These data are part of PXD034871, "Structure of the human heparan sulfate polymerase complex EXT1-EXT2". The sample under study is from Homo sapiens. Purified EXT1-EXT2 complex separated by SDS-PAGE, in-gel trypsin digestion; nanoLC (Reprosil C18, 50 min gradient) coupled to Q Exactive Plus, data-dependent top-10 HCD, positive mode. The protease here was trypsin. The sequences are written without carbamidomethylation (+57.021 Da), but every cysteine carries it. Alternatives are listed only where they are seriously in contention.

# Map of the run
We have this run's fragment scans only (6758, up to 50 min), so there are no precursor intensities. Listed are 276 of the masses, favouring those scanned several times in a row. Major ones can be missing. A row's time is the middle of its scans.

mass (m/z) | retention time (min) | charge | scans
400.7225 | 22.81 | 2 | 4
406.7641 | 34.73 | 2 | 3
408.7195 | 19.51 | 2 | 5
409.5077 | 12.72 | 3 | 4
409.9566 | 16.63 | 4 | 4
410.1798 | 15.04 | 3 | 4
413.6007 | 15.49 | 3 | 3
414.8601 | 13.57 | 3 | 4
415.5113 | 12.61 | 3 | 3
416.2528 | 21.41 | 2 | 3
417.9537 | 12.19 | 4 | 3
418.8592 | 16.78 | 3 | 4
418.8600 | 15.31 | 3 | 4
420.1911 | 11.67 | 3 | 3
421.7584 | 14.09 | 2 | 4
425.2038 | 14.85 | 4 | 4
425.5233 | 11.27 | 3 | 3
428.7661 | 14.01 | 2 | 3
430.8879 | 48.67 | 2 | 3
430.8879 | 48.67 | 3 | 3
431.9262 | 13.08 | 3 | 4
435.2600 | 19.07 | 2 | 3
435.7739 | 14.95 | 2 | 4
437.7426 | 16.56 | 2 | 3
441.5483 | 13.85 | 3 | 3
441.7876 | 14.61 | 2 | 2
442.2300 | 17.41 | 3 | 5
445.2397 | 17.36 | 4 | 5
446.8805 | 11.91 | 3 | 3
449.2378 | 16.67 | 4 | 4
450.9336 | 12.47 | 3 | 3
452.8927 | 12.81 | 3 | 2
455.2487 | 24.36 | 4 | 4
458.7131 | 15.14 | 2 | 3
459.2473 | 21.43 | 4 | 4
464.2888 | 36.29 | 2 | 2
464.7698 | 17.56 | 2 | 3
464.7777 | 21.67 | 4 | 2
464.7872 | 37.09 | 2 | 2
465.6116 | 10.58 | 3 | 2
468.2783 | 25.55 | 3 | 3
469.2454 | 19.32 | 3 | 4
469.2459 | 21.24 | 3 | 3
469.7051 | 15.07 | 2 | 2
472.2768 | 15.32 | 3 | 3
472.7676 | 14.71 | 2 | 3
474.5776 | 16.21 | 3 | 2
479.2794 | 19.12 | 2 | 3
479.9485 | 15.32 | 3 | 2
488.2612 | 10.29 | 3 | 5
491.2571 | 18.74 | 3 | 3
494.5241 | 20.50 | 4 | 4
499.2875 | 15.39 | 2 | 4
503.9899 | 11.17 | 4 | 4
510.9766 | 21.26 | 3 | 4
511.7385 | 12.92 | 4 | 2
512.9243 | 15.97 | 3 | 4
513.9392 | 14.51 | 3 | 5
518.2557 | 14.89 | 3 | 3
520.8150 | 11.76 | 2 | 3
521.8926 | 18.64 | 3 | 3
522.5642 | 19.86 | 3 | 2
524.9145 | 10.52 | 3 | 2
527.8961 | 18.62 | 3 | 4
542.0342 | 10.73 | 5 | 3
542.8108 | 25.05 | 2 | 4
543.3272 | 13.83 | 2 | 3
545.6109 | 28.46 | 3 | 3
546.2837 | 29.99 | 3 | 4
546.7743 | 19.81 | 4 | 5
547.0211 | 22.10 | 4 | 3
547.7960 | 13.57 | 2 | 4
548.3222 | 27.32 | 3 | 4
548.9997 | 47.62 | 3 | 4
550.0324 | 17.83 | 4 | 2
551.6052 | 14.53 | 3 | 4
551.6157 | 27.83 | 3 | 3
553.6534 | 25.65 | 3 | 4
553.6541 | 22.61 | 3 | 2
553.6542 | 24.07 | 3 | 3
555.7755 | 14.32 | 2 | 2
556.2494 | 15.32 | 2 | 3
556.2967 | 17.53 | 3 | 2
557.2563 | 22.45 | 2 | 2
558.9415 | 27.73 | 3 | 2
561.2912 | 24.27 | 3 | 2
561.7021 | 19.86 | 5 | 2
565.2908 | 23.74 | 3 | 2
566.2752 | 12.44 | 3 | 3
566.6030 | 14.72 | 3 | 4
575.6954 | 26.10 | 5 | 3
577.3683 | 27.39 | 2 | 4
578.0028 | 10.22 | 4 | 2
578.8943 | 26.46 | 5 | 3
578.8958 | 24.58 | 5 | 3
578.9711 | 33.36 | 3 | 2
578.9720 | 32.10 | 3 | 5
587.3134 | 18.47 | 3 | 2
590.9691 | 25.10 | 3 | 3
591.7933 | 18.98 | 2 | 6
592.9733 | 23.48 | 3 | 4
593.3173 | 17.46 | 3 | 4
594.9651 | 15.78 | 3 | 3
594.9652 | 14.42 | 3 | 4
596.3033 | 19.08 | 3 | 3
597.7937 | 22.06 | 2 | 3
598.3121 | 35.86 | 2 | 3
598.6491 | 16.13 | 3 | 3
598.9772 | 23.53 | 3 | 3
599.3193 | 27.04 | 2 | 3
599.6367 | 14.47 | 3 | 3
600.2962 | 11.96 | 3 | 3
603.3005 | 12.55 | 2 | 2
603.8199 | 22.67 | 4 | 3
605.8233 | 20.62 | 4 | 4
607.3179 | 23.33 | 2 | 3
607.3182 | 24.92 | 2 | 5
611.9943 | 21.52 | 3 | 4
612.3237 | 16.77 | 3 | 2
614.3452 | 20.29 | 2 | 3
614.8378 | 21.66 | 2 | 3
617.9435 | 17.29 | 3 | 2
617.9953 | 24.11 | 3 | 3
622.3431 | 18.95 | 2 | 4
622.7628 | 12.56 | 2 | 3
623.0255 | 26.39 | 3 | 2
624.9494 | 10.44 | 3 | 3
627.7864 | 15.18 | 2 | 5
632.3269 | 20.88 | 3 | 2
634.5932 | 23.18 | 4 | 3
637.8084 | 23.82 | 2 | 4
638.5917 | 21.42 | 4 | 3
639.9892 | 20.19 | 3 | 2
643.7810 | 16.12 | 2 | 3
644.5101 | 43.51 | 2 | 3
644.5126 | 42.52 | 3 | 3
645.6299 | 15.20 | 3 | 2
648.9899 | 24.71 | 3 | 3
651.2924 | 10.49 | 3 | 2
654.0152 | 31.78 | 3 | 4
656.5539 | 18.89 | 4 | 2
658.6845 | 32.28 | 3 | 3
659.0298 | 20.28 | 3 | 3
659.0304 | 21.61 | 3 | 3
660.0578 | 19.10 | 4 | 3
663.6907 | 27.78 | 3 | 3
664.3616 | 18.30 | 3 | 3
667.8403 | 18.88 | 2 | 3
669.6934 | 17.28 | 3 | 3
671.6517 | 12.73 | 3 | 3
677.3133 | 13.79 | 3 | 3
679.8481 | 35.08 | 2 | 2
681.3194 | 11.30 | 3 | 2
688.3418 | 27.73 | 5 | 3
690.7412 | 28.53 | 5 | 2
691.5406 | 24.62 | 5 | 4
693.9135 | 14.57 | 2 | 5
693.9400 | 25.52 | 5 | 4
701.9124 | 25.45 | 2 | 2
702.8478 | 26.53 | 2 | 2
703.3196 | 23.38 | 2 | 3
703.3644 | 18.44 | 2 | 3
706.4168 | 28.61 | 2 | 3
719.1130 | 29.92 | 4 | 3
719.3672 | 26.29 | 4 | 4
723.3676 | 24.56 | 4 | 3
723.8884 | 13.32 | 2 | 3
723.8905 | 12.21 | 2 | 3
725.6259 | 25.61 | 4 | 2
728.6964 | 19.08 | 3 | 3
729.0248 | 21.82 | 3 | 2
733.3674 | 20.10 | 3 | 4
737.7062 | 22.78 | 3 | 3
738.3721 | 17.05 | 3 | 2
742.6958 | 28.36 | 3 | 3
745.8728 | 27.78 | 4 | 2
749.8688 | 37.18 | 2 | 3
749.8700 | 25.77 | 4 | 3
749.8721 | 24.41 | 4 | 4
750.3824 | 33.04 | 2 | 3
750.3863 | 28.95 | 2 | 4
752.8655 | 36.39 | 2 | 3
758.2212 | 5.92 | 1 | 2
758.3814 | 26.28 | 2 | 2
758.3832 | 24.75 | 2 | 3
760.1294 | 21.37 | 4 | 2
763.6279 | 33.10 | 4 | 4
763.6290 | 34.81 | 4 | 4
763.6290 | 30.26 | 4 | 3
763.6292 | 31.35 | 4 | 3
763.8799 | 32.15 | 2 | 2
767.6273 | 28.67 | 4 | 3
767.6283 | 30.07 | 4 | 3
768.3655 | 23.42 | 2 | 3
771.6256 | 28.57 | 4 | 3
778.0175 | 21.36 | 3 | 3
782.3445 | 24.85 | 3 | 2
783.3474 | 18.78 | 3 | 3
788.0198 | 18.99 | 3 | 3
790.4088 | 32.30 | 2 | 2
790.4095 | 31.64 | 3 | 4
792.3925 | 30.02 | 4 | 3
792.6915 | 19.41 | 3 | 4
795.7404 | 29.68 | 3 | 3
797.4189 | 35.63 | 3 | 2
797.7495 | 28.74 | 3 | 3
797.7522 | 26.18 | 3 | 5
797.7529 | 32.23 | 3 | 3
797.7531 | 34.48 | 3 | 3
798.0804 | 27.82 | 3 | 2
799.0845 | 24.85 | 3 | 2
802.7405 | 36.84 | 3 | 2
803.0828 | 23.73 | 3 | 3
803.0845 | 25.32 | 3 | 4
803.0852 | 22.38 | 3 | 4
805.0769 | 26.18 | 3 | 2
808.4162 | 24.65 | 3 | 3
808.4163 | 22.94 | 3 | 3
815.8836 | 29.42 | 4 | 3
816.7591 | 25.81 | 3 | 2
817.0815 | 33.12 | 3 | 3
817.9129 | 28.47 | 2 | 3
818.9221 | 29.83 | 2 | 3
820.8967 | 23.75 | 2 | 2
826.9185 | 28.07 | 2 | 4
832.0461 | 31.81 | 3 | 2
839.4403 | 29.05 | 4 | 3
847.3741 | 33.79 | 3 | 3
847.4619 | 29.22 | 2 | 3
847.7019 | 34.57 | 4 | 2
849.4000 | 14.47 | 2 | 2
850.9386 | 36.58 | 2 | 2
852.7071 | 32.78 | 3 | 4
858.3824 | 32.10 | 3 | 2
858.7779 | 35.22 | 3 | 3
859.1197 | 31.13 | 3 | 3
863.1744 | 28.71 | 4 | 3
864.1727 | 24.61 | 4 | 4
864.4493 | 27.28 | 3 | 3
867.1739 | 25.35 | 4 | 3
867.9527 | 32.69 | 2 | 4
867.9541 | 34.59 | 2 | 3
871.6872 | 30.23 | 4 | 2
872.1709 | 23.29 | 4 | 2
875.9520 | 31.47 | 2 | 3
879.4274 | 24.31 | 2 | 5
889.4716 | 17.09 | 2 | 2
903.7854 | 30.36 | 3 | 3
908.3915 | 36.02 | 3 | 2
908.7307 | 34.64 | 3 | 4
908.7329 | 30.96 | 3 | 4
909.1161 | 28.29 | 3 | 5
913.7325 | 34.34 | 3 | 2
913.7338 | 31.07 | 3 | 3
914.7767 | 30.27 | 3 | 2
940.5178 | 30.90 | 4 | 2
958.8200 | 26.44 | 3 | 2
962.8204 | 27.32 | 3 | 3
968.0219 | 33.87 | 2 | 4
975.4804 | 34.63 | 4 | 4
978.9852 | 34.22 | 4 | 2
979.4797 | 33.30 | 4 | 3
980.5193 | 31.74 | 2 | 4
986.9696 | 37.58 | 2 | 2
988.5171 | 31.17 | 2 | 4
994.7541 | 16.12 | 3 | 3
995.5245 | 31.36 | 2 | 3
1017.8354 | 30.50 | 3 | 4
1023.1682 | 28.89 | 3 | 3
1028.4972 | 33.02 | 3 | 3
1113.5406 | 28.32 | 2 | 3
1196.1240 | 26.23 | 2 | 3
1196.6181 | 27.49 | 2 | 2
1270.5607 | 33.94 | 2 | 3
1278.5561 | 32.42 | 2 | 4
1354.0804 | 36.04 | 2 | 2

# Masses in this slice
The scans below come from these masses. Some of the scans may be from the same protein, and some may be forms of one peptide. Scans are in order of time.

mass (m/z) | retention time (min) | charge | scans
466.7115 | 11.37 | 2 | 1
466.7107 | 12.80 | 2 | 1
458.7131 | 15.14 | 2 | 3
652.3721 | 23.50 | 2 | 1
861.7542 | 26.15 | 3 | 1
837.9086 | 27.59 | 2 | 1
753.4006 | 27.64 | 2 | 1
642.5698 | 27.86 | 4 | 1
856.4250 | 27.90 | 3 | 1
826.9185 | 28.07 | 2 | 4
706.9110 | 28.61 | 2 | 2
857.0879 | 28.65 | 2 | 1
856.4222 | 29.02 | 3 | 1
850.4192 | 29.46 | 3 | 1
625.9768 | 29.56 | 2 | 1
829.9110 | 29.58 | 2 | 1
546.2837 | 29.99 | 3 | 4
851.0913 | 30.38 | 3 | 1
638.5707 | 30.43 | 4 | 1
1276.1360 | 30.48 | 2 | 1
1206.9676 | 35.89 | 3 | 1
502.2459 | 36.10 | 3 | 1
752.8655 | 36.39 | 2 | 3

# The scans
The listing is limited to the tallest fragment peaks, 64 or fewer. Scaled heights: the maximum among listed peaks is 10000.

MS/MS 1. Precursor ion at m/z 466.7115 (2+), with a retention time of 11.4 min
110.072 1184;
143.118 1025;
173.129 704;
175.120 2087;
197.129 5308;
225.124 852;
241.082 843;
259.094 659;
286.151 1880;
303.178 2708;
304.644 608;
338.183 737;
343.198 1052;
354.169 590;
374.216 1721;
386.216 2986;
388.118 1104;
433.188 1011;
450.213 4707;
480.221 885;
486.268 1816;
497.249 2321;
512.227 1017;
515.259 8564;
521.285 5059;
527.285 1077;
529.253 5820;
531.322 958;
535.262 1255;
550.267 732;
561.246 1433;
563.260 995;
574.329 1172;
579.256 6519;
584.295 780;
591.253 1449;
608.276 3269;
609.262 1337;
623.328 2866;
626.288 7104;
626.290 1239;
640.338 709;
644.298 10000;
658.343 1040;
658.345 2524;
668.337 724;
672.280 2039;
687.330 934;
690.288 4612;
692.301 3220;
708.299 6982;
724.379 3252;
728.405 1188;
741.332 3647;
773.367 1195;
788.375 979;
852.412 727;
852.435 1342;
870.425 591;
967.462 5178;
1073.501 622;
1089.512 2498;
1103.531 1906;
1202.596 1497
Ion assignments:
- y1, 175.12
- a2, 197.13
- b2, 225.12
- y2-NH3, 286.15
- y2, 303.18
- b3, 354.17
- y3-CH4SO, 386.22
- y3-NH3, 433.19
- y3, 450.21
- y4-CH4SO, 515.26
- y4-H2O, 561.25
- y4, 579.26
- y5-CH4SO, 644.30
- y5-H2O, 690.29
- y5, 708.30
Top candidate: [Gln->pyro-Glu]-QIEEM[Oxidation]QR
Certainty: 0.99
From: Exostosin-2 (EXT2, Q93063)

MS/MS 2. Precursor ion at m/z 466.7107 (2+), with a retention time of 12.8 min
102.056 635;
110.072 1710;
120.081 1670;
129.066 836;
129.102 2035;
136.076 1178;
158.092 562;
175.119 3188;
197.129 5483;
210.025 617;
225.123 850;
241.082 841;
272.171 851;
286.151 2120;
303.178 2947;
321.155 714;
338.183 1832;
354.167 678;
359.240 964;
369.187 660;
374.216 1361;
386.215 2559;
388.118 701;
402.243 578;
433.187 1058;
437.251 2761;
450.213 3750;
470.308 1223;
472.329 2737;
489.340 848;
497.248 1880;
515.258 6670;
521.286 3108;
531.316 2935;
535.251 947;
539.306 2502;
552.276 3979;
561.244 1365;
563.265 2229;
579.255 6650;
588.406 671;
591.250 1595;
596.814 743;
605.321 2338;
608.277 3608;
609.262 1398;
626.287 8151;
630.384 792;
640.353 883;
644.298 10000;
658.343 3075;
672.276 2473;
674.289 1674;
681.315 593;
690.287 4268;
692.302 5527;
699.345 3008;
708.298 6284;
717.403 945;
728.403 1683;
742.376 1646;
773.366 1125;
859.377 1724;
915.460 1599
Same precursor as scan 1. Shared peaks include that scan's b2, b3, y1, y2, y3, y4 and y5.
Ion assignments:
- imm(E), 102.06
- y1-NH3, 158.09
- y1, 175.12
- a2, 197.13
- b2, 225.12
- y2-NH3, 286.15
- y2, 303.18
- b3, 354.17
- y3-CH4SO, 386.22
- y3-NH3, 433.19
- y3, 450.21
- y4-CH4SO, 515.26
- y4-H2O, 561.24
- y4, 579.26
- y5-CH4SO, 644.30
- y5-H2O, 690.29
- y5, 708.30
Top candidate: [Gln->pyro-Glu]-QIEEM[Oxidation]QR
Certainty: 0.99
From: Exostosin-2 (EXT2, Q93063)

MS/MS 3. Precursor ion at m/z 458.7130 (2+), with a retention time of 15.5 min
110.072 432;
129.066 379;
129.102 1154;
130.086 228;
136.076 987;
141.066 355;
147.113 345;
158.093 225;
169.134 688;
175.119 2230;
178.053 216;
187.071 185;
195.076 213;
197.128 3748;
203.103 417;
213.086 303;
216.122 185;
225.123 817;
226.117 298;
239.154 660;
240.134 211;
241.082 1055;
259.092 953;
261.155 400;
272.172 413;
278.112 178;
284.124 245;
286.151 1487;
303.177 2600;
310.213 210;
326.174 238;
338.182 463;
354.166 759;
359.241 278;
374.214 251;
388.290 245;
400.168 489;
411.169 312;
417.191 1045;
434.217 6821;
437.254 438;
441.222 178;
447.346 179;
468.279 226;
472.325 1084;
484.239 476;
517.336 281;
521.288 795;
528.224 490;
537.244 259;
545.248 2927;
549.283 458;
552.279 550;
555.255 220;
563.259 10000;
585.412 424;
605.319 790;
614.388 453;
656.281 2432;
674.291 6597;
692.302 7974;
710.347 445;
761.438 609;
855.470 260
Relative to scan 2, the neutral mass is about 16.00 Da lighter. Recurring here: scan 2's b2, b3, y1 and y2. Moved by the same mass: that scan's y3 to 434.22, y4 to 563.26, y5 to 692.30.
Ion assignments:
- y1-NH3, 158.09
- y1, 175.12
- a2, 197.13
- b2, 225.12
- int(EE-H2O), 241.08
- int(EE), 259.09
- y2-NH3, 286.15
- y2, 303.18
- a3, 326.17
- b3, 354.17
- y3-NH3, 417.19
- y3, 434.22
- y4-H2O, 545.25
- y4, 563.26
- y5-H2O, 674.29
- y5, 692.30
Top candidate: [Gln->pyro-Glu]-QIEEMQR
Certainty: 0.99
From: Exostosin-2 (EXT2, Q93063)

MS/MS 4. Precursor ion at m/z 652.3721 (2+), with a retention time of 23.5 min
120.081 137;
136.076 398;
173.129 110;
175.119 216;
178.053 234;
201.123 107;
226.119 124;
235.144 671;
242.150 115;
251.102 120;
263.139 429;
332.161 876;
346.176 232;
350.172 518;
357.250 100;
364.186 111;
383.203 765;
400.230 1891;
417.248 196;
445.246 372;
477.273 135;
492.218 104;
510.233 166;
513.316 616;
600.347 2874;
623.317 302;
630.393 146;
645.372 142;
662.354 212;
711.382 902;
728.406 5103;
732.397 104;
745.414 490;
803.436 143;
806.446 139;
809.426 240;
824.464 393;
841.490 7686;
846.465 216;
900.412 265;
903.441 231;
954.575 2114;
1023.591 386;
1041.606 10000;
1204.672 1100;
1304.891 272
Ion assignments:
- imm(Y), 136.08
- int(SI-CO), 173.13
- y1, 175.12
- int(SI), 201.12
- int(PQ), 226.12
- a2, 235.14
- int(LQ), 242.15
- int(YS), 251.10
- b2, 263.14
- b3-H2O, 332.16
- int(YSI-H2O), 346.18
- b3, 350.17
- int(YSI), 364.19
- y3-NH3, 383.20
- y3, 400.23
- b4-H2O, 445.25
- int(YSIL), 477.27
- y4, 513.32
- y5, 600.35
- y6-NH3, 711.38
- y6, 728.41
- y7-NH3, 824.46
- y7, 841.49
- y8, 954.58
- y9-H2O, 1023.59
- y9, 1041.61
- y10, 1204.67
Top candidate: VYSILQSIPQR
Certainty: 0.99
From: Exostosin-2 (EXT2, Q93063)

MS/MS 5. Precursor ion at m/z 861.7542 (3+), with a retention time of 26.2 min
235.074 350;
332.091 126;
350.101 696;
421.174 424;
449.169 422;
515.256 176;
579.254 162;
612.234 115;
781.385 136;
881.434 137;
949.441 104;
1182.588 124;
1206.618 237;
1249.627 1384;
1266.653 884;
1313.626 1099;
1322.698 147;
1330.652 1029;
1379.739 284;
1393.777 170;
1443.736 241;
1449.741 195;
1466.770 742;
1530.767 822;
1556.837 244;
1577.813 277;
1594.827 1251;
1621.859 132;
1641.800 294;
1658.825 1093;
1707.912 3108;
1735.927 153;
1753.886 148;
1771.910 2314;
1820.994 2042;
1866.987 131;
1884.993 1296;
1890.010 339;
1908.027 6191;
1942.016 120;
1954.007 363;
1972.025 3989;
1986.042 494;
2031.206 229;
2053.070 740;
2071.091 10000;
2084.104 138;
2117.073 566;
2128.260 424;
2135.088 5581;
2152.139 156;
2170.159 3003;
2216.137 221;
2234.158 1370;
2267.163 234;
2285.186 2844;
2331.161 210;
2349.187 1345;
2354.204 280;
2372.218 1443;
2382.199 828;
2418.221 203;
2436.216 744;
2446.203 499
Ion assignments:
- b2, 235.07
- b3-H2O, 332.09
- b3, 350.10
- a4, 421.17
- b4, 449.17
- y4-CH4SO, 515.26
- y4, 579.25
- b5, 612.23
- y7, 949.44
- y10-CH4SO, 1266.65
- y10-NH3, 1313.63
- y10, 1330.65
- y11-CH4SO, 1379.74
- y11, 1443.74
- y12-CH4SO, 1466.77
- y12, 1530.77
- y13-CH4SO, 1594.83
- y13-NH3, 1641.80
- y13, 1658.83
- y14-CH4SO, 1707.91
- y14-H2O, 1753.89
- y14, 1771.91
- y15-CH4SO, 1820.99
- y15-H2O, 1866.99
- y15, 1884.99
- y16-CH4SO, 1908.03
- y16-H2O, 1954.01
- y16, 1972.03
- y17-CH4SO, 2071.09
- y17-H2O, 2117.07
- y17, 2135.09
- y18-CH4SO, 2170.16
- y18-H2O, 2216.14
- y18, 2234.16
- y19-CH4SO, 2285.19
- y19-H2O, 2331.16
- y19, 2349.19
- y20-CH4SO, 2372.22
- y20-H2O, 2418.22
- y20, 2436.22
Top candidate: M[Oxidation]SDVYSILQSIPQRQIEEM[Oxidation]QR
Certainty: 0.99
From: Exostosin-2 (EXT2, Q93063)

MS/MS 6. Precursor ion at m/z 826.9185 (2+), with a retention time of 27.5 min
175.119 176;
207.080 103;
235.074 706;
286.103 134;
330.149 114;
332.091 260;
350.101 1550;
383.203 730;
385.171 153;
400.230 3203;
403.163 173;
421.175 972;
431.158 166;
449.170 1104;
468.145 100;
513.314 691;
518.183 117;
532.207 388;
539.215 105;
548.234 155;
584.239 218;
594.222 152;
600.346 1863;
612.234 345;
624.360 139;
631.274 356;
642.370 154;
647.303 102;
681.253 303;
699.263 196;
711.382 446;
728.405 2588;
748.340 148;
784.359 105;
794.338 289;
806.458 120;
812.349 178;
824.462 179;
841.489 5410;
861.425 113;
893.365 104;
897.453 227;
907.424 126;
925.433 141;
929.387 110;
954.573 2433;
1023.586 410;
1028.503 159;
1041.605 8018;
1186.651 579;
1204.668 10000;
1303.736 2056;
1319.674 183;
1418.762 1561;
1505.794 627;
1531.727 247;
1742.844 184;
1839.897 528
Against scan 5, the neutral mass is about 930.42 Da lighter. Recurring here: scan 5's b2, b3, b4 and b5. Moved by the same mass: that scan's y10 to 400.23 (y3 here), y11 to 513.31 (y4 here), y12 to 600.35 (y5 here), y13 to 728.41 (y6 here), y14 to 841.49 (y7 here).
Ion assignments:
- y1, 175.12
- a2, 207.08
- b2, 235.07
- b3-CH4SO, 286.10
- b3-H2O, 332.09
- b3, 350.10
- y3-NH3, 383.20
- b4-CH4SO, 385.17
- y3, 400.23
- a4, 421.18
- b4-H2O, 431.16
- b4, 449.17
- y4, 513.31
- b5-CH4SO, 548.23
- a5, 584.24
- b5-H2O, 594.22
- y5, 600.35
- b5, 612.23
- b6-H2O, 681.25
- b6, 699.26
- y6-NH3, 711.38
- y6, 728.41
- a7, 784.36
- b7-H2O, 794.34
- b7, 812.35
- y7-NH3, 824.46
- y7, 841.49
- b8-H2O, 907.42
- b8, 925.43
- y8, 954.57
- y9-H2O, 1023.59
- y9, 1041.61
- y10-H2O, 1186.65
- y10, 1204.67
- y11, 1303.74
- y12, 1418.76
- y13, 1505.79
Top candidate: M[Oxidation]SDVYSILQSIPQR
Certainty: 0.99
From: Exostosin-2 (EXT2, Q93063)

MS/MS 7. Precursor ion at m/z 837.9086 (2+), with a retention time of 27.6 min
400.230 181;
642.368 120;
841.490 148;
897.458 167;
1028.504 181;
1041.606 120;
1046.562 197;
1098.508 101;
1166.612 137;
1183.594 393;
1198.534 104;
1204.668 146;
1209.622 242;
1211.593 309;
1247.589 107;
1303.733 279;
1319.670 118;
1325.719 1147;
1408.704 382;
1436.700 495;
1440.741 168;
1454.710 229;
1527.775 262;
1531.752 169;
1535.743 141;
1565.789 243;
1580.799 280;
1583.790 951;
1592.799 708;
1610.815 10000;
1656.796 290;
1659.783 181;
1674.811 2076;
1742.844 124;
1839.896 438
Ion assignments:
- y3, 400.23
- y7, 841.49
- y9, 1041.61
- b10-CH4SO, 1098.51
- y10, 1204.67
- b11-CH4SO, 1211.59
- y11, 1303.73
- b13-CH4SO, 1436.70
- y12, 1440.74
- y13, 1527.78
- parent, 1674.81
Top candidate: M[Oxidation]SDVYSILQSIPQR with a sodium ion in place of a proton (+21.982 Da) (unlocalised)
Certainty: 0.40
Also possible: something unlisted (confidence 0.60)
From: Exostosin-2 (EXT2, Q93063), if the peptide is right

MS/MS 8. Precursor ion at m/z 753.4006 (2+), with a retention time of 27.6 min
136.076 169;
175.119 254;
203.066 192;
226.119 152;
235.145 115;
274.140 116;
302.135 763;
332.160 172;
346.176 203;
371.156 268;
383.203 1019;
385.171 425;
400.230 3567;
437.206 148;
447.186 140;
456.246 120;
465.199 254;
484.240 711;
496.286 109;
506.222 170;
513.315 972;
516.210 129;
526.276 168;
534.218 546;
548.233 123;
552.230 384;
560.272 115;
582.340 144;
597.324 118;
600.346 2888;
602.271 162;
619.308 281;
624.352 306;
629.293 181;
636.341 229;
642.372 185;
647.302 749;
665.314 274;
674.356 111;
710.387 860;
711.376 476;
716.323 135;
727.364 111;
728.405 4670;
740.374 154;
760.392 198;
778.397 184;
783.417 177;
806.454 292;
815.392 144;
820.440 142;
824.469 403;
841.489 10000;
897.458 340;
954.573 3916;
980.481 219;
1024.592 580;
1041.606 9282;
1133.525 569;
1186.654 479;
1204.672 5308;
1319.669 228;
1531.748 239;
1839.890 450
Against scan 4, this peptide measures about 202.06 Da heavier. Recurring here: that scan's y3, y4, y5, y6, y7, y8, y9 and y10. Moved by the same mass: that scan's b2 to 465.20 (b4 here), b3 to 552.23 (b5 here).
Ion assignments:
- imm(Y), 136.08
- y1, 175.12
- b2, 203.07
- int(PQ), 226.12
- a3, 274.14
- b3, 302.14
- y3-NH3, 383.20
- y3, 400.23
- a4, 437.21
- b4-H2O, 447.19
- b4, 465.20
- y4-NH3, 496.29
- y4, 513.32
- b5-H2O, 534.22
- b5, 552.23
- y5-H2O, 582.34
- y5, 600.35
- b6-H2O, 647.30
- b6, 665.31
- y6-NH3, 711.38
- y6, 728.41
- b7-H2O, 760.39
- b7, 778.40
- y7-NH3, 824.47
- y7, 841.49
- y8, 954.57
- y9, 1041.61
- y10-H2O, 1186.65
- y10, 1204.67
Top candidate: SDVYSILQSIPQR
Certainty: 0.99
From: Exostosin-2 (EXT2, Q93063)

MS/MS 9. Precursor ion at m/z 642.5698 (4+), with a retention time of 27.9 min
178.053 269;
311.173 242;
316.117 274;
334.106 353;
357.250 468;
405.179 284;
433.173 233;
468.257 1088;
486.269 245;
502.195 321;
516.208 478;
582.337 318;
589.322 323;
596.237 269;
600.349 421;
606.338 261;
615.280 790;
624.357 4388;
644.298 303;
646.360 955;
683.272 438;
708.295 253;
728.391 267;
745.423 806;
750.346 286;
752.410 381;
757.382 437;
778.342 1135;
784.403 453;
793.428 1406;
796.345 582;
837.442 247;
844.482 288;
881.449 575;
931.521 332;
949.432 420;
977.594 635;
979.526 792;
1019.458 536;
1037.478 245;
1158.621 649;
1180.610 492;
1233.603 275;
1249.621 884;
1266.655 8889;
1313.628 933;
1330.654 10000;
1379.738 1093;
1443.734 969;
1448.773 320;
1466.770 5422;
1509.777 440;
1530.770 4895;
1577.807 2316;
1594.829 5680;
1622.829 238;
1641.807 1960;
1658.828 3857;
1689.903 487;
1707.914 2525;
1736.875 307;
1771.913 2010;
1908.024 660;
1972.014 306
Relative to scan 5, the neutral mass is about 15.99 Da lighter. Recurring here: scan 5's y7, y10, y11, y12, y13, y14 and y16. Shifted by that mass: scan 5's b3 to 334.11, b4 to 433.17, b5 to 596.24.
Ion assignments:
- b3, 334.11
- a4, 405.18
- b4, 433.17
- b5, 596.24
- y5-CH4SO, 644.30
- b6, 683.27
- y5, 708.30
- y12-NH3 2+, 757.38
- b7-H2O, 778.34
- b7, 796.35
- y7, 949.43
- b9, 1037.48
- y9, 1233.60
- y10-CH4SO, 1266.66
- y10-NH3, 1313.63
- y10, 1330.65
- y11-CH4SO, 1379.74
- y11, 1443.73
- y12-CH4SO, 1466.77
- y12, 1530.77
- y13-CH4SO, 1594.83
- y13-NH3, 1641.81
- y13, 1658.83
- y14-CH4SO, 1707.91
- y14, 1771.91
- y16-CH4SO, 1908.02
- y16, 1972.01
Top candidate: MSDVYSILQSIPQRQIEEM[Oxidation]QR
Certainty: 0.99
From: Exostosin-2 (EXT2, Q93063)

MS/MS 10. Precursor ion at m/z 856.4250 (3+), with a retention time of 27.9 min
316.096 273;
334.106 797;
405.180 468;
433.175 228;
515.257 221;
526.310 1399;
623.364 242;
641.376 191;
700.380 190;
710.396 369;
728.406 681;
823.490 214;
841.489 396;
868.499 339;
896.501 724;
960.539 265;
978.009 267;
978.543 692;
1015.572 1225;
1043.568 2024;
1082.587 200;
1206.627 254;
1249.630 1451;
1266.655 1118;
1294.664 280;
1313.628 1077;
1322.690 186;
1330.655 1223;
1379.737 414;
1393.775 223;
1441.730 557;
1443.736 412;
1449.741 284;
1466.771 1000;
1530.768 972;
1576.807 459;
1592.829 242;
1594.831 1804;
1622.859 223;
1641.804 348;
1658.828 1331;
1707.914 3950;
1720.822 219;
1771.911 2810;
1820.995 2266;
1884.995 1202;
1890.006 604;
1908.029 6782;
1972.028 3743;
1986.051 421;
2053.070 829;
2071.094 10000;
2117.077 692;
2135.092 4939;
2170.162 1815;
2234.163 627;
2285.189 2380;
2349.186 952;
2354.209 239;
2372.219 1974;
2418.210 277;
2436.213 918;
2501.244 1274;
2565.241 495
The same neutral mass as scan 9, in a different charge state and at about the same time. Recurring here: that scan's b3, b4, y10, y11, y12, y13, y14 and y16.
Ion assignments:
- b3-H2O, 316.10
- b3, 334.11
- a4, 405.18
- b4, 433.18
- y4-CH4SO, 515.26
- int(QRQI), 526.31
- int(PQRQI), 623.36
- y16-NH3 2+, 978.01
- y10-CH4SO, 1266.66
- y10-NH3, 1313.63
- y10, 1330.66
- y11-CH4SO, 1379.74
- y11, 1443.74
- y12-CH4SO, 1466.77
- y12, 1530.77
- y13-CH4SO, 1594.83
- y13-NH3, 1641.80
- y13, 1658.83
- y14-CH4SO, 1707.91
- y14, 1771.91
- y15-CH4SO, 1821.00
- y15, 1885.00
- y16-CH4SO, 1908.03
- y16, 1972.03
- y17-CH4SO, 2071.09
- y17-H2O, 2117.08
- y17, 2135.09
- y18-CH4SO, 2170.16
- y18, 2234.16
- y19-CH4SO, 2285.19
- y19, 2349.19
- y20-CH4SO, 2372.22
- y20-H2O, 2418.21
- y20, 2436.21
Top candidate: MSDVYSILQSIPQRQIEEM[Oxidation]QR
Certainty: 0.98
From: Exostosin-2 (EXT2, Q93063)

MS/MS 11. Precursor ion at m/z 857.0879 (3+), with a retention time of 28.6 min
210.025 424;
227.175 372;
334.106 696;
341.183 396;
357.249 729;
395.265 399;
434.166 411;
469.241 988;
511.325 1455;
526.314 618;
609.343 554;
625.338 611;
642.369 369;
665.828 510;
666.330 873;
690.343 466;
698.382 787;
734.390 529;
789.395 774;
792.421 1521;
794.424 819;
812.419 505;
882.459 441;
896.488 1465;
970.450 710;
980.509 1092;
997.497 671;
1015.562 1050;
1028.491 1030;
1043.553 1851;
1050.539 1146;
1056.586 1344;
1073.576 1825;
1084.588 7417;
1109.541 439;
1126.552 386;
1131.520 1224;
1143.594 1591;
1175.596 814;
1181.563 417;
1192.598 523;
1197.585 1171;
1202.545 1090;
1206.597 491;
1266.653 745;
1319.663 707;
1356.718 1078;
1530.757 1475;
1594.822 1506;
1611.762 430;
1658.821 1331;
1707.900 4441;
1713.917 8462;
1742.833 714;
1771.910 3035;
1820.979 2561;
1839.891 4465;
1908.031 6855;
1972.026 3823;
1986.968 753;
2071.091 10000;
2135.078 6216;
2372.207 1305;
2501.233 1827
Ion assignments: no ion series assigned
Top candidate: not identified

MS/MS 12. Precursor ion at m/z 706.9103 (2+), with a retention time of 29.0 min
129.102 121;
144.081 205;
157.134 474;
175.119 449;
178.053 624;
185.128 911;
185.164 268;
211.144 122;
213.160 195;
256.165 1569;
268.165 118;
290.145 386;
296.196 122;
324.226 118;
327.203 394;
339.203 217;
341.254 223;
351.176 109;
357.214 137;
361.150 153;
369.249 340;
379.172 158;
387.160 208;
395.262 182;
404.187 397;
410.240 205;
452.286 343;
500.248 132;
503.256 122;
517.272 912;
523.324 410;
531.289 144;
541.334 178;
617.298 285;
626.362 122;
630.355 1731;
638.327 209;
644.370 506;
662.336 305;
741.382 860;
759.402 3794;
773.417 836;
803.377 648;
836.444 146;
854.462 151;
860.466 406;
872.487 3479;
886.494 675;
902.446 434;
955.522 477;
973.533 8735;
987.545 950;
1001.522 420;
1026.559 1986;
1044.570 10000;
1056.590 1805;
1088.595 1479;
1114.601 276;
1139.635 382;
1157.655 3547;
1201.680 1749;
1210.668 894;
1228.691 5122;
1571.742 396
Ion assignments:
- a2, 157.13
- y1, 175.12
- b2, 185.13
- b3, 256.17
- y2, 290.15
- a4, 341.25
- int(ALAT), 357.21
- b4, 369.25
- y3-NH3, 387.16
- y3, 404.19
- y4-NH3, 500.25
- y4, 517.27
- b6-H2O, 523.32
- b6, 541.33
- y5, 630.36
- y6-H2O, 741.38
- y6, 759.40
- y7-H2O, 854.46
- y7, 872.49
- y8-H2O, 955.52
- y8, 973.53
- y9-H2O, 1026.56
- y9, 1044.57
- y10-H2O, 1139.64
- y10, 1157.66
- y11-H2O, 1210.67
- y11, 1228.69
Top candidate: AIALATLQ[Deamidated]IINDR
Certainty: 0.99
From: Exostosin-2 (EXT2, Q93063)

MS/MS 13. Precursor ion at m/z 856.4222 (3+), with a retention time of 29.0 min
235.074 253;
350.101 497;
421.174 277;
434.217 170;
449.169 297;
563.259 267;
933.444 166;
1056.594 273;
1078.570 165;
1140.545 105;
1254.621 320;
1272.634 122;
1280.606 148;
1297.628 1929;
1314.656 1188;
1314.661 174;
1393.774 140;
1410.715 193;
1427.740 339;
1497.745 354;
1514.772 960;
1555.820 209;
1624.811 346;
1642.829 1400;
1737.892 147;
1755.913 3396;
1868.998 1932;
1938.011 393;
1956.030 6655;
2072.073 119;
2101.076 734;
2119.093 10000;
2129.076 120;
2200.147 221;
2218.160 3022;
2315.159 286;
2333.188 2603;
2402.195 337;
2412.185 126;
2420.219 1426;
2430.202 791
Relative to scan 5, this peptide measures about 16.00 Da lighter. The peaks in common include that scan's b2, b3 and b4. Shifted by that mass: that scan's y4 to 563.26, y7 to 933.44, y10 to 1314.66, y11 to 1427.74, y12 to 1514.77.
Ion assignments:
- b2, 235.07
- b3, 350.10
- a4, 421.17
- y3, 434.22
- b4, 449.17
- y4, 563.26
- y7, 933.44
- y10-NH3, 1297.63
- y10, 1314.66
- y11-NH3, 1410.72
- y11, 1427.74
- y12-NH3, 1497.75
- y12, 1514.77
- y13-H2O, 1624.81
- y13, 1642.83
- y14-H2O, 1737.89
- y14, 1755.91
- y15, 1869.00
- y16-H2O, 1938.01
- y16, 1956.03
- y17-H2O, 2101.08
- y17, 2119.09
- y18-H2O, 2200.15
- y18, 2218.16
- y19-H2O, 2315.16
- y19, 2333.19
- y20-H2O, 2402.20
- y20, 2420.22
Top candidate: M[Oxidation]SDVYSILQSIPQRQIEEMQR
Certainty: 0.99
From: Exostosin-2 (EXT2, Q93063)

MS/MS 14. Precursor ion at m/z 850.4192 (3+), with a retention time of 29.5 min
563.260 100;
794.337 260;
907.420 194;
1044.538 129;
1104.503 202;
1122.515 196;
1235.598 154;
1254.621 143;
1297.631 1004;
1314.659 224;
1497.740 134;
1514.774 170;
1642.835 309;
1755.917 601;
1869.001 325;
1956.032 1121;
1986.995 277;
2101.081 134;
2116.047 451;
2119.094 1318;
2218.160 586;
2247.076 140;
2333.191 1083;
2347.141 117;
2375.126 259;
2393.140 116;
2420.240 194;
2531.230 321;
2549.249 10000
Compared with scan 13, this peptide measures about 18.01 Da lighter. The peaks in common include that scan's y12, y13, y14, y15, y16, y17, y18 and y19.
Ion assignments:
- y4, 563.26
- b7, 794.34
- b8, 907.42
- b10-H2O, 1104.50
- b10, 1122.52
- b11, 1235.60
- y10-NH3, 1297.63
- y10, 1314.66
- y12-NH3, 1497.74
- y12, 1514.77
- y13, 1642.84
- y14, 1755.92
- y15, 1869.00
- y16, 1956.03
- b17, 1987.00
- y17-H2O, 2101.08
- b18, 2116.05
- y17, 2119.09
- y18, 2218.16
- b19, 2247.08
- y19, 2333.19
- a20, 2347.14
- b20, 2375.13
- parent, 2549.25
Top candidate: M[Oxidation]S[Dehydrated]DVYSILQSIPQRQIEEMQR
Certainty: 0.70
Also possible: M[Oxidation]SD[Dehydrated]VYSILQSIPQRQIEEMQR (confidence 0.15); something unlisted (confidence 0.15)
Same sequence; the site is what is uncertain.
From: Exostosin-2 (EXT2, Q93063)

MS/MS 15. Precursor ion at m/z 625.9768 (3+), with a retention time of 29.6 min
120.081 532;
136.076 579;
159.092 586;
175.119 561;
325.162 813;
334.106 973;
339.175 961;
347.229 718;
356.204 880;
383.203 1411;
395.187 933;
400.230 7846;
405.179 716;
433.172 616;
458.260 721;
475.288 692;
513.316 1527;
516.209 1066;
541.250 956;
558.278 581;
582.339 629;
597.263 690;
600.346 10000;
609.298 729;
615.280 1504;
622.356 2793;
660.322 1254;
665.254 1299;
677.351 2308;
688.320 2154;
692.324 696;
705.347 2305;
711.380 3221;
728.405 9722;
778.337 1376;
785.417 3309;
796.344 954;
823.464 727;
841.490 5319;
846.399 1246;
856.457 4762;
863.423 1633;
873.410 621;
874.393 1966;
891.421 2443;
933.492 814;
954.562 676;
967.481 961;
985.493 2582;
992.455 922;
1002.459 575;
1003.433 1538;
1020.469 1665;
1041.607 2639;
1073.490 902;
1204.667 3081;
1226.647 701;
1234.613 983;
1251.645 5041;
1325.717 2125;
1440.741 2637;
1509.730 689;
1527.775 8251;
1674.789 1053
Ion assignments:
- imm(F), 120.08
- imm(Y), 136.08
- imm(W), 159.09
- b3-NH3, 339.18
- y3, 347.23
- b3, 356.20
- y4-NH3, 458.26
- y4, 475.29
- b4-NH3, 541.25
- b4, 558.28
- y5, 622.36
- a5, 677.35
- b5-NH3, 688.32
- b5, 705.35
- y6, 785.42
- y7, 856.46
- b6-H2O, 873.41
- b6-NH3, 874.39
- b6, 891.42
- y8-H2O, 967.48
- y8, 985.49
- b7-H2O, 1002.46
- b7-NH3, 1003.43
- b7, 1020.47
- b8-H2O, 1073.49
Top candidate: QARW[Oxidation]FWEAYFQSIK
Certainty: 0.90
From: Exostosin-2 (EXT2, Q93063)

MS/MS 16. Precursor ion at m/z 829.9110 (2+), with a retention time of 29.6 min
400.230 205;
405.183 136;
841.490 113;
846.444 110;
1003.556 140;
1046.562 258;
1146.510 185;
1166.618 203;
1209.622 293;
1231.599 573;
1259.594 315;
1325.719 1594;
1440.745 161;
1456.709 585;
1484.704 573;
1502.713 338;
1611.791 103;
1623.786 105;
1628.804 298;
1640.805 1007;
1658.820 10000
Ion assignments:
- y3, 400.23
- y7, 841.49
- b10, 1146.51
- a11, 1231.60
- b11, 1259.59
- y12, 1440.75
- a13, 1456.71
- b13, 1484.70
- parent, 1658.82
Top candidate: MSDVYSILQSIPQR, carrying a sodium ion in place of a proton (+21.982 Da) at an undetermined site
Certainty: 0.40
Also possible: something unlisted (confidence 0.60)
From: Exostosin-2 (EXT2, Q93063), if the peptide is right

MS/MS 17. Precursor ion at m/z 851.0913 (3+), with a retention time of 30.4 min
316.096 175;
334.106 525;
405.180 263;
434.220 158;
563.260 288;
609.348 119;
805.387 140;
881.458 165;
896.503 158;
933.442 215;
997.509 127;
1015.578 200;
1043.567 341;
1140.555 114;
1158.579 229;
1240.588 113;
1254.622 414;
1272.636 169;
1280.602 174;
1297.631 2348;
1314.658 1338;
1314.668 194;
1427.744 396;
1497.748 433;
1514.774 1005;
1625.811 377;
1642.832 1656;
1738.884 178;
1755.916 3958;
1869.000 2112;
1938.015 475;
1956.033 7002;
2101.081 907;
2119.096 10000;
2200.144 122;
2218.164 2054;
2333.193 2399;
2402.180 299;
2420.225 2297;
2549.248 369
Compared with scan 13, this peptide measures about 15.99 Da lighter. The peaks in common include that scan's y13, y14, y15, y16, y17, y18, y19 and y20. Shifted by that mass: scan 13's b3 to 334.11.
Ion assignments:
- b3-H2O, 316.10
- b3, 334.11
- y3, 434.22
- y4, 563.26
- y6, 805.39
- y7, 933.44
- y19-NH3 2+, 1158.58
- y10-NH3, 1297.63
- y10, 1314.66
- y11, 1427.74
- y12-NH3, 1497.75
- y12, 1514.77
- y13-NH3, 1625.81
- y13, 1642.83
- y14-NH3, 1738.88
- y14, 1755.92
- y15, 1869.00
- y16-H2O, 1938.02
- y16, 1956.03
- y17-H2O, 2101.08
- y17, 2119.10
- y18-H2O, 2200.14
- y18, 2218.16
- y19, 2333.19
- y20, 2420.23
Top candidate: MSDVYSILQSIPQRQIEEMQR
Certainty: 0.99
From: Exostosin-2 (EXT2, Q93063)

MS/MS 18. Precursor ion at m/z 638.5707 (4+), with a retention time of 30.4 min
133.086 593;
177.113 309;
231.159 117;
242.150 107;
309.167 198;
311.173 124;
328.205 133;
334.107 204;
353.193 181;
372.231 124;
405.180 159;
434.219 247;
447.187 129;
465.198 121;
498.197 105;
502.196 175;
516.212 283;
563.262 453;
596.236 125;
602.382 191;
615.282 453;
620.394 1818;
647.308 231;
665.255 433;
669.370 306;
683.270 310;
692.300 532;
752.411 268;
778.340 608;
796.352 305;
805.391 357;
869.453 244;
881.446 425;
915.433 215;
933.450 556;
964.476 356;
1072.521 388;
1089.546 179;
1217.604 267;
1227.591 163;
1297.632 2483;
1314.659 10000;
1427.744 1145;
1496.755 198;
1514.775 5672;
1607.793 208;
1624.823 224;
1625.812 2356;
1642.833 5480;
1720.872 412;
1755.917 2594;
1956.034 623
Same neutral mass as scan 17, in a different charge state and at about the same time. Recurring here: that scan's y6, y7, y10, y11, y12, y13, y14 and y16.
Ion assignments:
- int(LQ), 242.15
- b3, 334.11
- y3, 434.22
- int(SDVY), 465.20
- y4, 563.26
- b5, 596.24
- b6-H2O, 665.26
- b6, 683.27
- y5, 692.30
- b7-H2O, 778.34
- b7, 796.35
- y6, 805.39
- y14-H2O 2+, 869.45
- y7-H2O, 915.43
- y7, 933.45
- y8-NH3, 1072.52
- y8, 1089.55
- y9, 1217.60
- y10-NH3, 1297.63
- y10, 1314.66
- y11, 1427.74
- y12-H2O, 1496.76
- y12, 1514.78
- y13-H2O, 1624.82
- y13-NH3, 1625.81
- y13, 1642.83
- y14, 1755.92
- y16, 1956.03
Top candidate: MSDVYSILQSIPQRQIEEMQR
Certainty: 0.99
From: Exostosin-2 (EXT2, Q93063)

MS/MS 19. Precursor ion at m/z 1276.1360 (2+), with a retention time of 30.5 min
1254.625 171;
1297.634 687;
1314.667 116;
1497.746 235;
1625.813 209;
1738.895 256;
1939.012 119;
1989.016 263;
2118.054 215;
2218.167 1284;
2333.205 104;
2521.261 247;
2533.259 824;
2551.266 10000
Same neutral mass as scan 17, in a different charge state and at about the same time. The peaks in common include scan 17's y10, y18 and y19.
Ion assignments:
- y10-NH3, 1297.63
- y10, 1314.67
- y12-NH3, 1497.75
- y13-NH3, 1625.81
- y14-NH3, 1738.90
- y16-NH3, 1939.01
- b17, 1989.02
- b18, 2118.05
- y18, 2218.17
- y19, 2333.21
- parent, 2551.27
Top candidate: MSDVYSILQSIPQRQIEEMQR
Certainty: 0.90
From: Exostosin-2 (EXT2, Q93063)

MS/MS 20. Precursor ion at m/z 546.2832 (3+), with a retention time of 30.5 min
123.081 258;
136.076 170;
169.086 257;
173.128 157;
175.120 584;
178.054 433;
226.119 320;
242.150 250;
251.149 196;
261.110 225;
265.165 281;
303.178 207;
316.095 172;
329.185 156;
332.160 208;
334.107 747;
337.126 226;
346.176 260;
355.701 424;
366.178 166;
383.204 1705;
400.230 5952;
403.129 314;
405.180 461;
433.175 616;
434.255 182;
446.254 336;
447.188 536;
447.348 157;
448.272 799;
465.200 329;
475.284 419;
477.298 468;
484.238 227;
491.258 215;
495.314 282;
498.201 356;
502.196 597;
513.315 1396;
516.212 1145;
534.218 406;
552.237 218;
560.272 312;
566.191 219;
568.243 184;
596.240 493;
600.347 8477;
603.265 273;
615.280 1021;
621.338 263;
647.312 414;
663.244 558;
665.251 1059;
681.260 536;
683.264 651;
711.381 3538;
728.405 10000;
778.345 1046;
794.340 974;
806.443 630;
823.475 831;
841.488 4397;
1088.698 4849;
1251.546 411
Relative to scan 6, the neutral mass is about 15.99 Da lighter. Shared peaks include scan 6's y1, y3, y4, y5, y6 and y7. Moved by the same mass: that scan's b3 to 334.11, b4 to 433.18, b5 to 596.24, b6 to 683.26.
Ion assignments:
- imm(Y), 136.08
- y1, 175.12
- int(PQ), 226.12
- int(LQ), 242.15
- y2, 303.18
- b3-H2O, 316.10
- int(LQS), 329.19
- b3, 334.11
- y6-H2O 2+, 355.70
- y3-NH3, 383.20
- y3, 400.23
- a4, 405.18
- b4, 433.18
- int(SDVY), 465.20
- y4, 513.32
- a5, 568.24
- b5, 596.24
- y5, 600.35
- b6, 683.26
- y6-NH3, 711.38
- y6, 728.41
- b7-H2O, 778.35
- y7-H2O, 823.48
- y7, 841.49
Top candidate: MSDVYSILQSIPQR
Certainty: 0.99
From: Exostosin-2 (EXT2, Q93063)

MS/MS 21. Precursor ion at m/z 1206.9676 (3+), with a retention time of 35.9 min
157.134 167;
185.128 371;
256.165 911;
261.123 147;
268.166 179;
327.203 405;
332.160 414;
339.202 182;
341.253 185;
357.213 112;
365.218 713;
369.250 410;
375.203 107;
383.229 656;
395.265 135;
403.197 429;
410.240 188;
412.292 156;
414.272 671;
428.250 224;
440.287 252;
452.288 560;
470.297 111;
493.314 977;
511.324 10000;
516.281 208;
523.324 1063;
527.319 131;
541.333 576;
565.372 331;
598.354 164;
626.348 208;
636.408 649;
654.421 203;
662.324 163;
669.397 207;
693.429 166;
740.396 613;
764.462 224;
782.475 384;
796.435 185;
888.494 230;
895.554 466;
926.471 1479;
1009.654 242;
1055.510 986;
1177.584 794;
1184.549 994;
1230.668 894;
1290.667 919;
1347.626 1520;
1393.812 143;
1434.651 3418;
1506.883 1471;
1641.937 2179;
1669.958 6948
Relative to scan 12, this peptide measures about 2206.07 Da heavier. Recurring here: that scan's b2, b3, b4 and b6.
Ion assignments:
- a2, 157.13
- b2, 185.13
- b3, 256.17
- int(YP), 261.12
- int(PAV), 268.17
- int(PYA), 332.16
- a4, 341.25
- int(ALAT), 357.21
- int(PPAV), 365.22
- b4, 369.25
- int(PYAA), 403.20
- a5, 412.29
- y4, 414.27
- b5, 440.29
- y5, 511.32
- int(PYAAI), 516.28
- b6-H2O, 523.32
- b6, 541.33
- y6, 626.35
- b7-H2O, 636.41
- b7, 654.42
- y7, 740.40
- b8-H2O, 764.46
- b8, 782.48
- b9, 895.55
- y8, 926.47
- y9, 1055.51
- y10, 1184.55
- y11, 1347.63
- b13, 1393.81
- y12, 1434.65
- b14, 1506.88
- b15, 1669.96
Top candidate: AIALATLQIINDRIYPYAAISYEEWNDPPAVK
Certainty: 0.99
From: Exostosin-2 (EXT2, Q93063)

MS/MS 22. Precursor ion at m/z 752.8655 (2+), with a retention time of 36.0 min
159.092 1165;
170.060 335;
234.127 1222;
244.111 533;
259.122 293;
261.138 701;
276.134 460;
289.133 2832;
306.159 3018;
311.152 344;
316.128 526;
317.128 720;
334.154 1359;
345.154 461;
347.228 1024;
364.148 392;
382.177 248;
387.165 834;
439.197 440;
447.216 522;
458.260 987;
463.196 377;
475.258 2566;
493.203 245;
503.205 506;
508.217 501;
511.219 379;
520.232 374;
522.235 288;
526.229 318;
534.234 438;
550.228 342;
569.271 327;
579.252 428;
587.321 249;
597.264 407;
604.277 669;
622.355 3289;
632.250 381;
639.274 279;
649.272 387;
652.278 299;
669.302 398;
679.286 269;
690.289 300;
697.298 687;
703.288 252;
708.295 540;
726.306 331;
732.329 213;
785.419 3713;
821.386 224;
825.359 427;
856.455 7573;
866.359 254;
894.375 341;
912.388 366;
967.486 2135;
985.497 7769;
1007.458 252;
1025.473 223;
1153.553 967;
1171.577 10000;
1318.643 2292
Relative to scan 15, the neutral mass is about 371.19 Da lighter. The peaks in common include scan 15's y3, y5, y6, y7 and y8. Shifted by that mass: scan 15's b5 to 334.15 (b2 here), b6 to 520.23 (b3 here), b7 to 649.27 (b4 here).
Ion assignments:
- imm(W), 159.09
- int(FQ), 276.13
- a2, 306.16
- int(WE), 316.13
- b2, 334.15
- y3, 347.23
- int(EAY), 364.15
- int(AYF), 382.18
- int(WEA), 387.17
- int(YFQ), 439.20
- y4-NH3, 458.26
- int(FWE), 463.20
- int(EAYF), 511.22
- b3, 520.23
- int(YFQS), 526.23
- int(FWEA), 534.23
- int(WEAY), 550.23
- y5, 622.36
- b4, 649.27
- y6, 785.42
- y7, 856.46
- y8-H2O, 967.49
- y8, 985.50
- y9, 1171.58
- y10, 1318.64
Top candidate: WFWEAYFQSIK
Certainty: 0.99
From: Exostosin-2 (EXT2, Q93063)

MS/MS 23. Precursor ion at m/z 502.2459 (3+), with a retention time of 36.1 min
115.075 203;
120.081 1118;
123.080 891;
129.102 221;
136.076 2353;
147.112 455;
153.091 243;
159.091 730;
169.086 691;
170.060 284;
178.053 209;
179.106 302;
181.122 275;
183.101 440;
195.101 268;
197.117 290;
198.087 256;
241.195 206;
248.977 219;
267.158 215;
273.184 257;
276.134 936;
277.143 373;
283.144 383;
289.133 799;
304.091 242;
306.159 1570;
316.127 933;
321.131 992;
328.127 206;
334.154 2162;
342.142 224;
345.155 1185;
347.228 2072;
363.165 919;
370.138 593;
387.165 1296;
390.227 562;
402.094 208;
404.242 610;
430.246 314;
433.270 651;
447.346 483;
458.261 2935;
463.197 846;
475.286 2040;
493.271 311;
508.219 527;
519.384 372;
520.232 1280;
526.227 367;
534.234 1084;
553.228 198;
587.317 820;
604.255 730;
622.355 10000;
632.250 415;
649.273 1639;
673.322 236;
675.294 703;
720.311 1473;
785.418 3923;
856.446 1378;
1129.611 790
The same neutral mass as scan 22, in a different charge state and at about the same time. Shared peaks include scan 22's b2, b3, b4, y3, y5, y6 and y7.
Ion assignments:
- imm(F), 120.08
- y1-H2O, 129.10
- imm(Y), 136.08
- y1, 147.11
- imm(W), 159.09
- int(FQ), 276.13
- a2, 306.16
- int(WE), 316.13
- b2, 334.15
- int(FQS-H2O), 345.16
- y3, 347.23
- int(FQS), 363.17
- int(WEA), 387.17
- y4-NH3, 458.26
- int(FWE), 463.20
- y4, 475.29
- b3, 520.23
- int(YFQS), 526.23
- int(FWEA), 534.23
- y5, 622.36
- b4, 649.27
- b5, 720.31
- y6, 785.42
- y7, 856.45
Top candidate: WFWEAYFQSIK
Certainty: 0.99
From: Exostosin-2 (EXT2, Q93063)

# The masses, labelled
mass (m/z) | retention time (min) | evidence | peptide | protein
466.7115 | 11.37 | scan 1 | [Gln->pyro-Glu]-QIEEM[Oxidation]QR | EXT2
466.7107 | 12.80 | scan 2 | [Gln->pyro-Glu]-QIEEM[Oxidation]QR | EXT2
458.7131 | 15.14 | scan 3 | [Gln->pyro-Glu]-QIEEMQR | EXT2
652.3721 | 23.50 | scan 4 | VYSILQSIPQR | EXT2
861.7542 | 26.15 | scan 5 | M[Oxidation]SDVYSILQSIPQRQIEEM[Oxidation]QR | EXT2
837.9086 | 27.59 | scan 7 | M[Oxidation]SDVYSILQSIPQR + a sodium ion in place of a proton (+21.982 Da) (site open) (only a guess) | EXT2, if the peptide is right
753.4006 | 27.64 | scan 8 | SDVYSILQSIPQR | EXT2
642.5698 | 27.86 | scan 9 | MSDVYSILQSIPQRQIEEM[Oxidation]QR | EXT2
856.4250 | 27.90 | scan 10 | MSDVYSILQSIPQRQIEEM[Oxidation]QR | EXT2
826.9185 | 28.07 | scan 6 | M[Oxidation]SDVYSILQSIPQR | EXT2
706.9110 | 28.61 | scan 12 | AIALATLQ[Deamidated]IINDR | EXT2
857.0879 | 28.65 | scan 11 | unknown | -
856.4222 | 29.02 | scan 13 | M[Oxidation]SDVYSILQSIPQRQIEEMQR | EXT2
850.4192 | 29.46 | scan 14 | M[Oxidation]S[Dehydrated]DVYSILQSIPQRQIEEMQR (site uncertain) | EXT2
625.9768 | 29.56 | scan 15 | QARW[Oxidation]FWEAYFQSIK | EXT2
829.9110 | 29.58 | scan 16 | MSDVYSILQSIPQR and a sodium ion in place of a proton (+21.982 Da), position not fixed by the fragments (only a guess) | EXT2, if the peptide is right
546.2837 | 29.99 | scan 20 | MSDVYSILQSIPQR | EXT2
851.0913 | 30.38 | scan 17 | MSDVYSILQSIPQRQIEEMQR | EXT2
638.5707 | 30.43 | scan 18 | MSDVYSILQSIPQRQIEEMQR | EXT2
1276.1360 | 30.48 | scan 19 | MSDVYSILQSIPQRQIEEMQR | EXT2
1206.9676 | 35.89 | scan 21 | AIALATLQIINDRIYPYAAISYEEWNDPPAVK | EXT2
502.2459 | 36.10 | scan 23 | WFWEAYFQSIK | EXT2
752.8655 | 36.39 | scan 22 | WFWEAYFQSIK | EXT2

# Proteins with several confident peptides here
- Scans 1, 2, 3, 4, 5, 6, 8, 9, 10, 12, 13, 14, 15, 17, 18, 19, 20, 21, 22 and 23: 9 peptides of Exostosin-2 (EXT2, Q93063). These scans cover residues 370-436 of its 718 residues. Scans 7 and 16 may belong here too.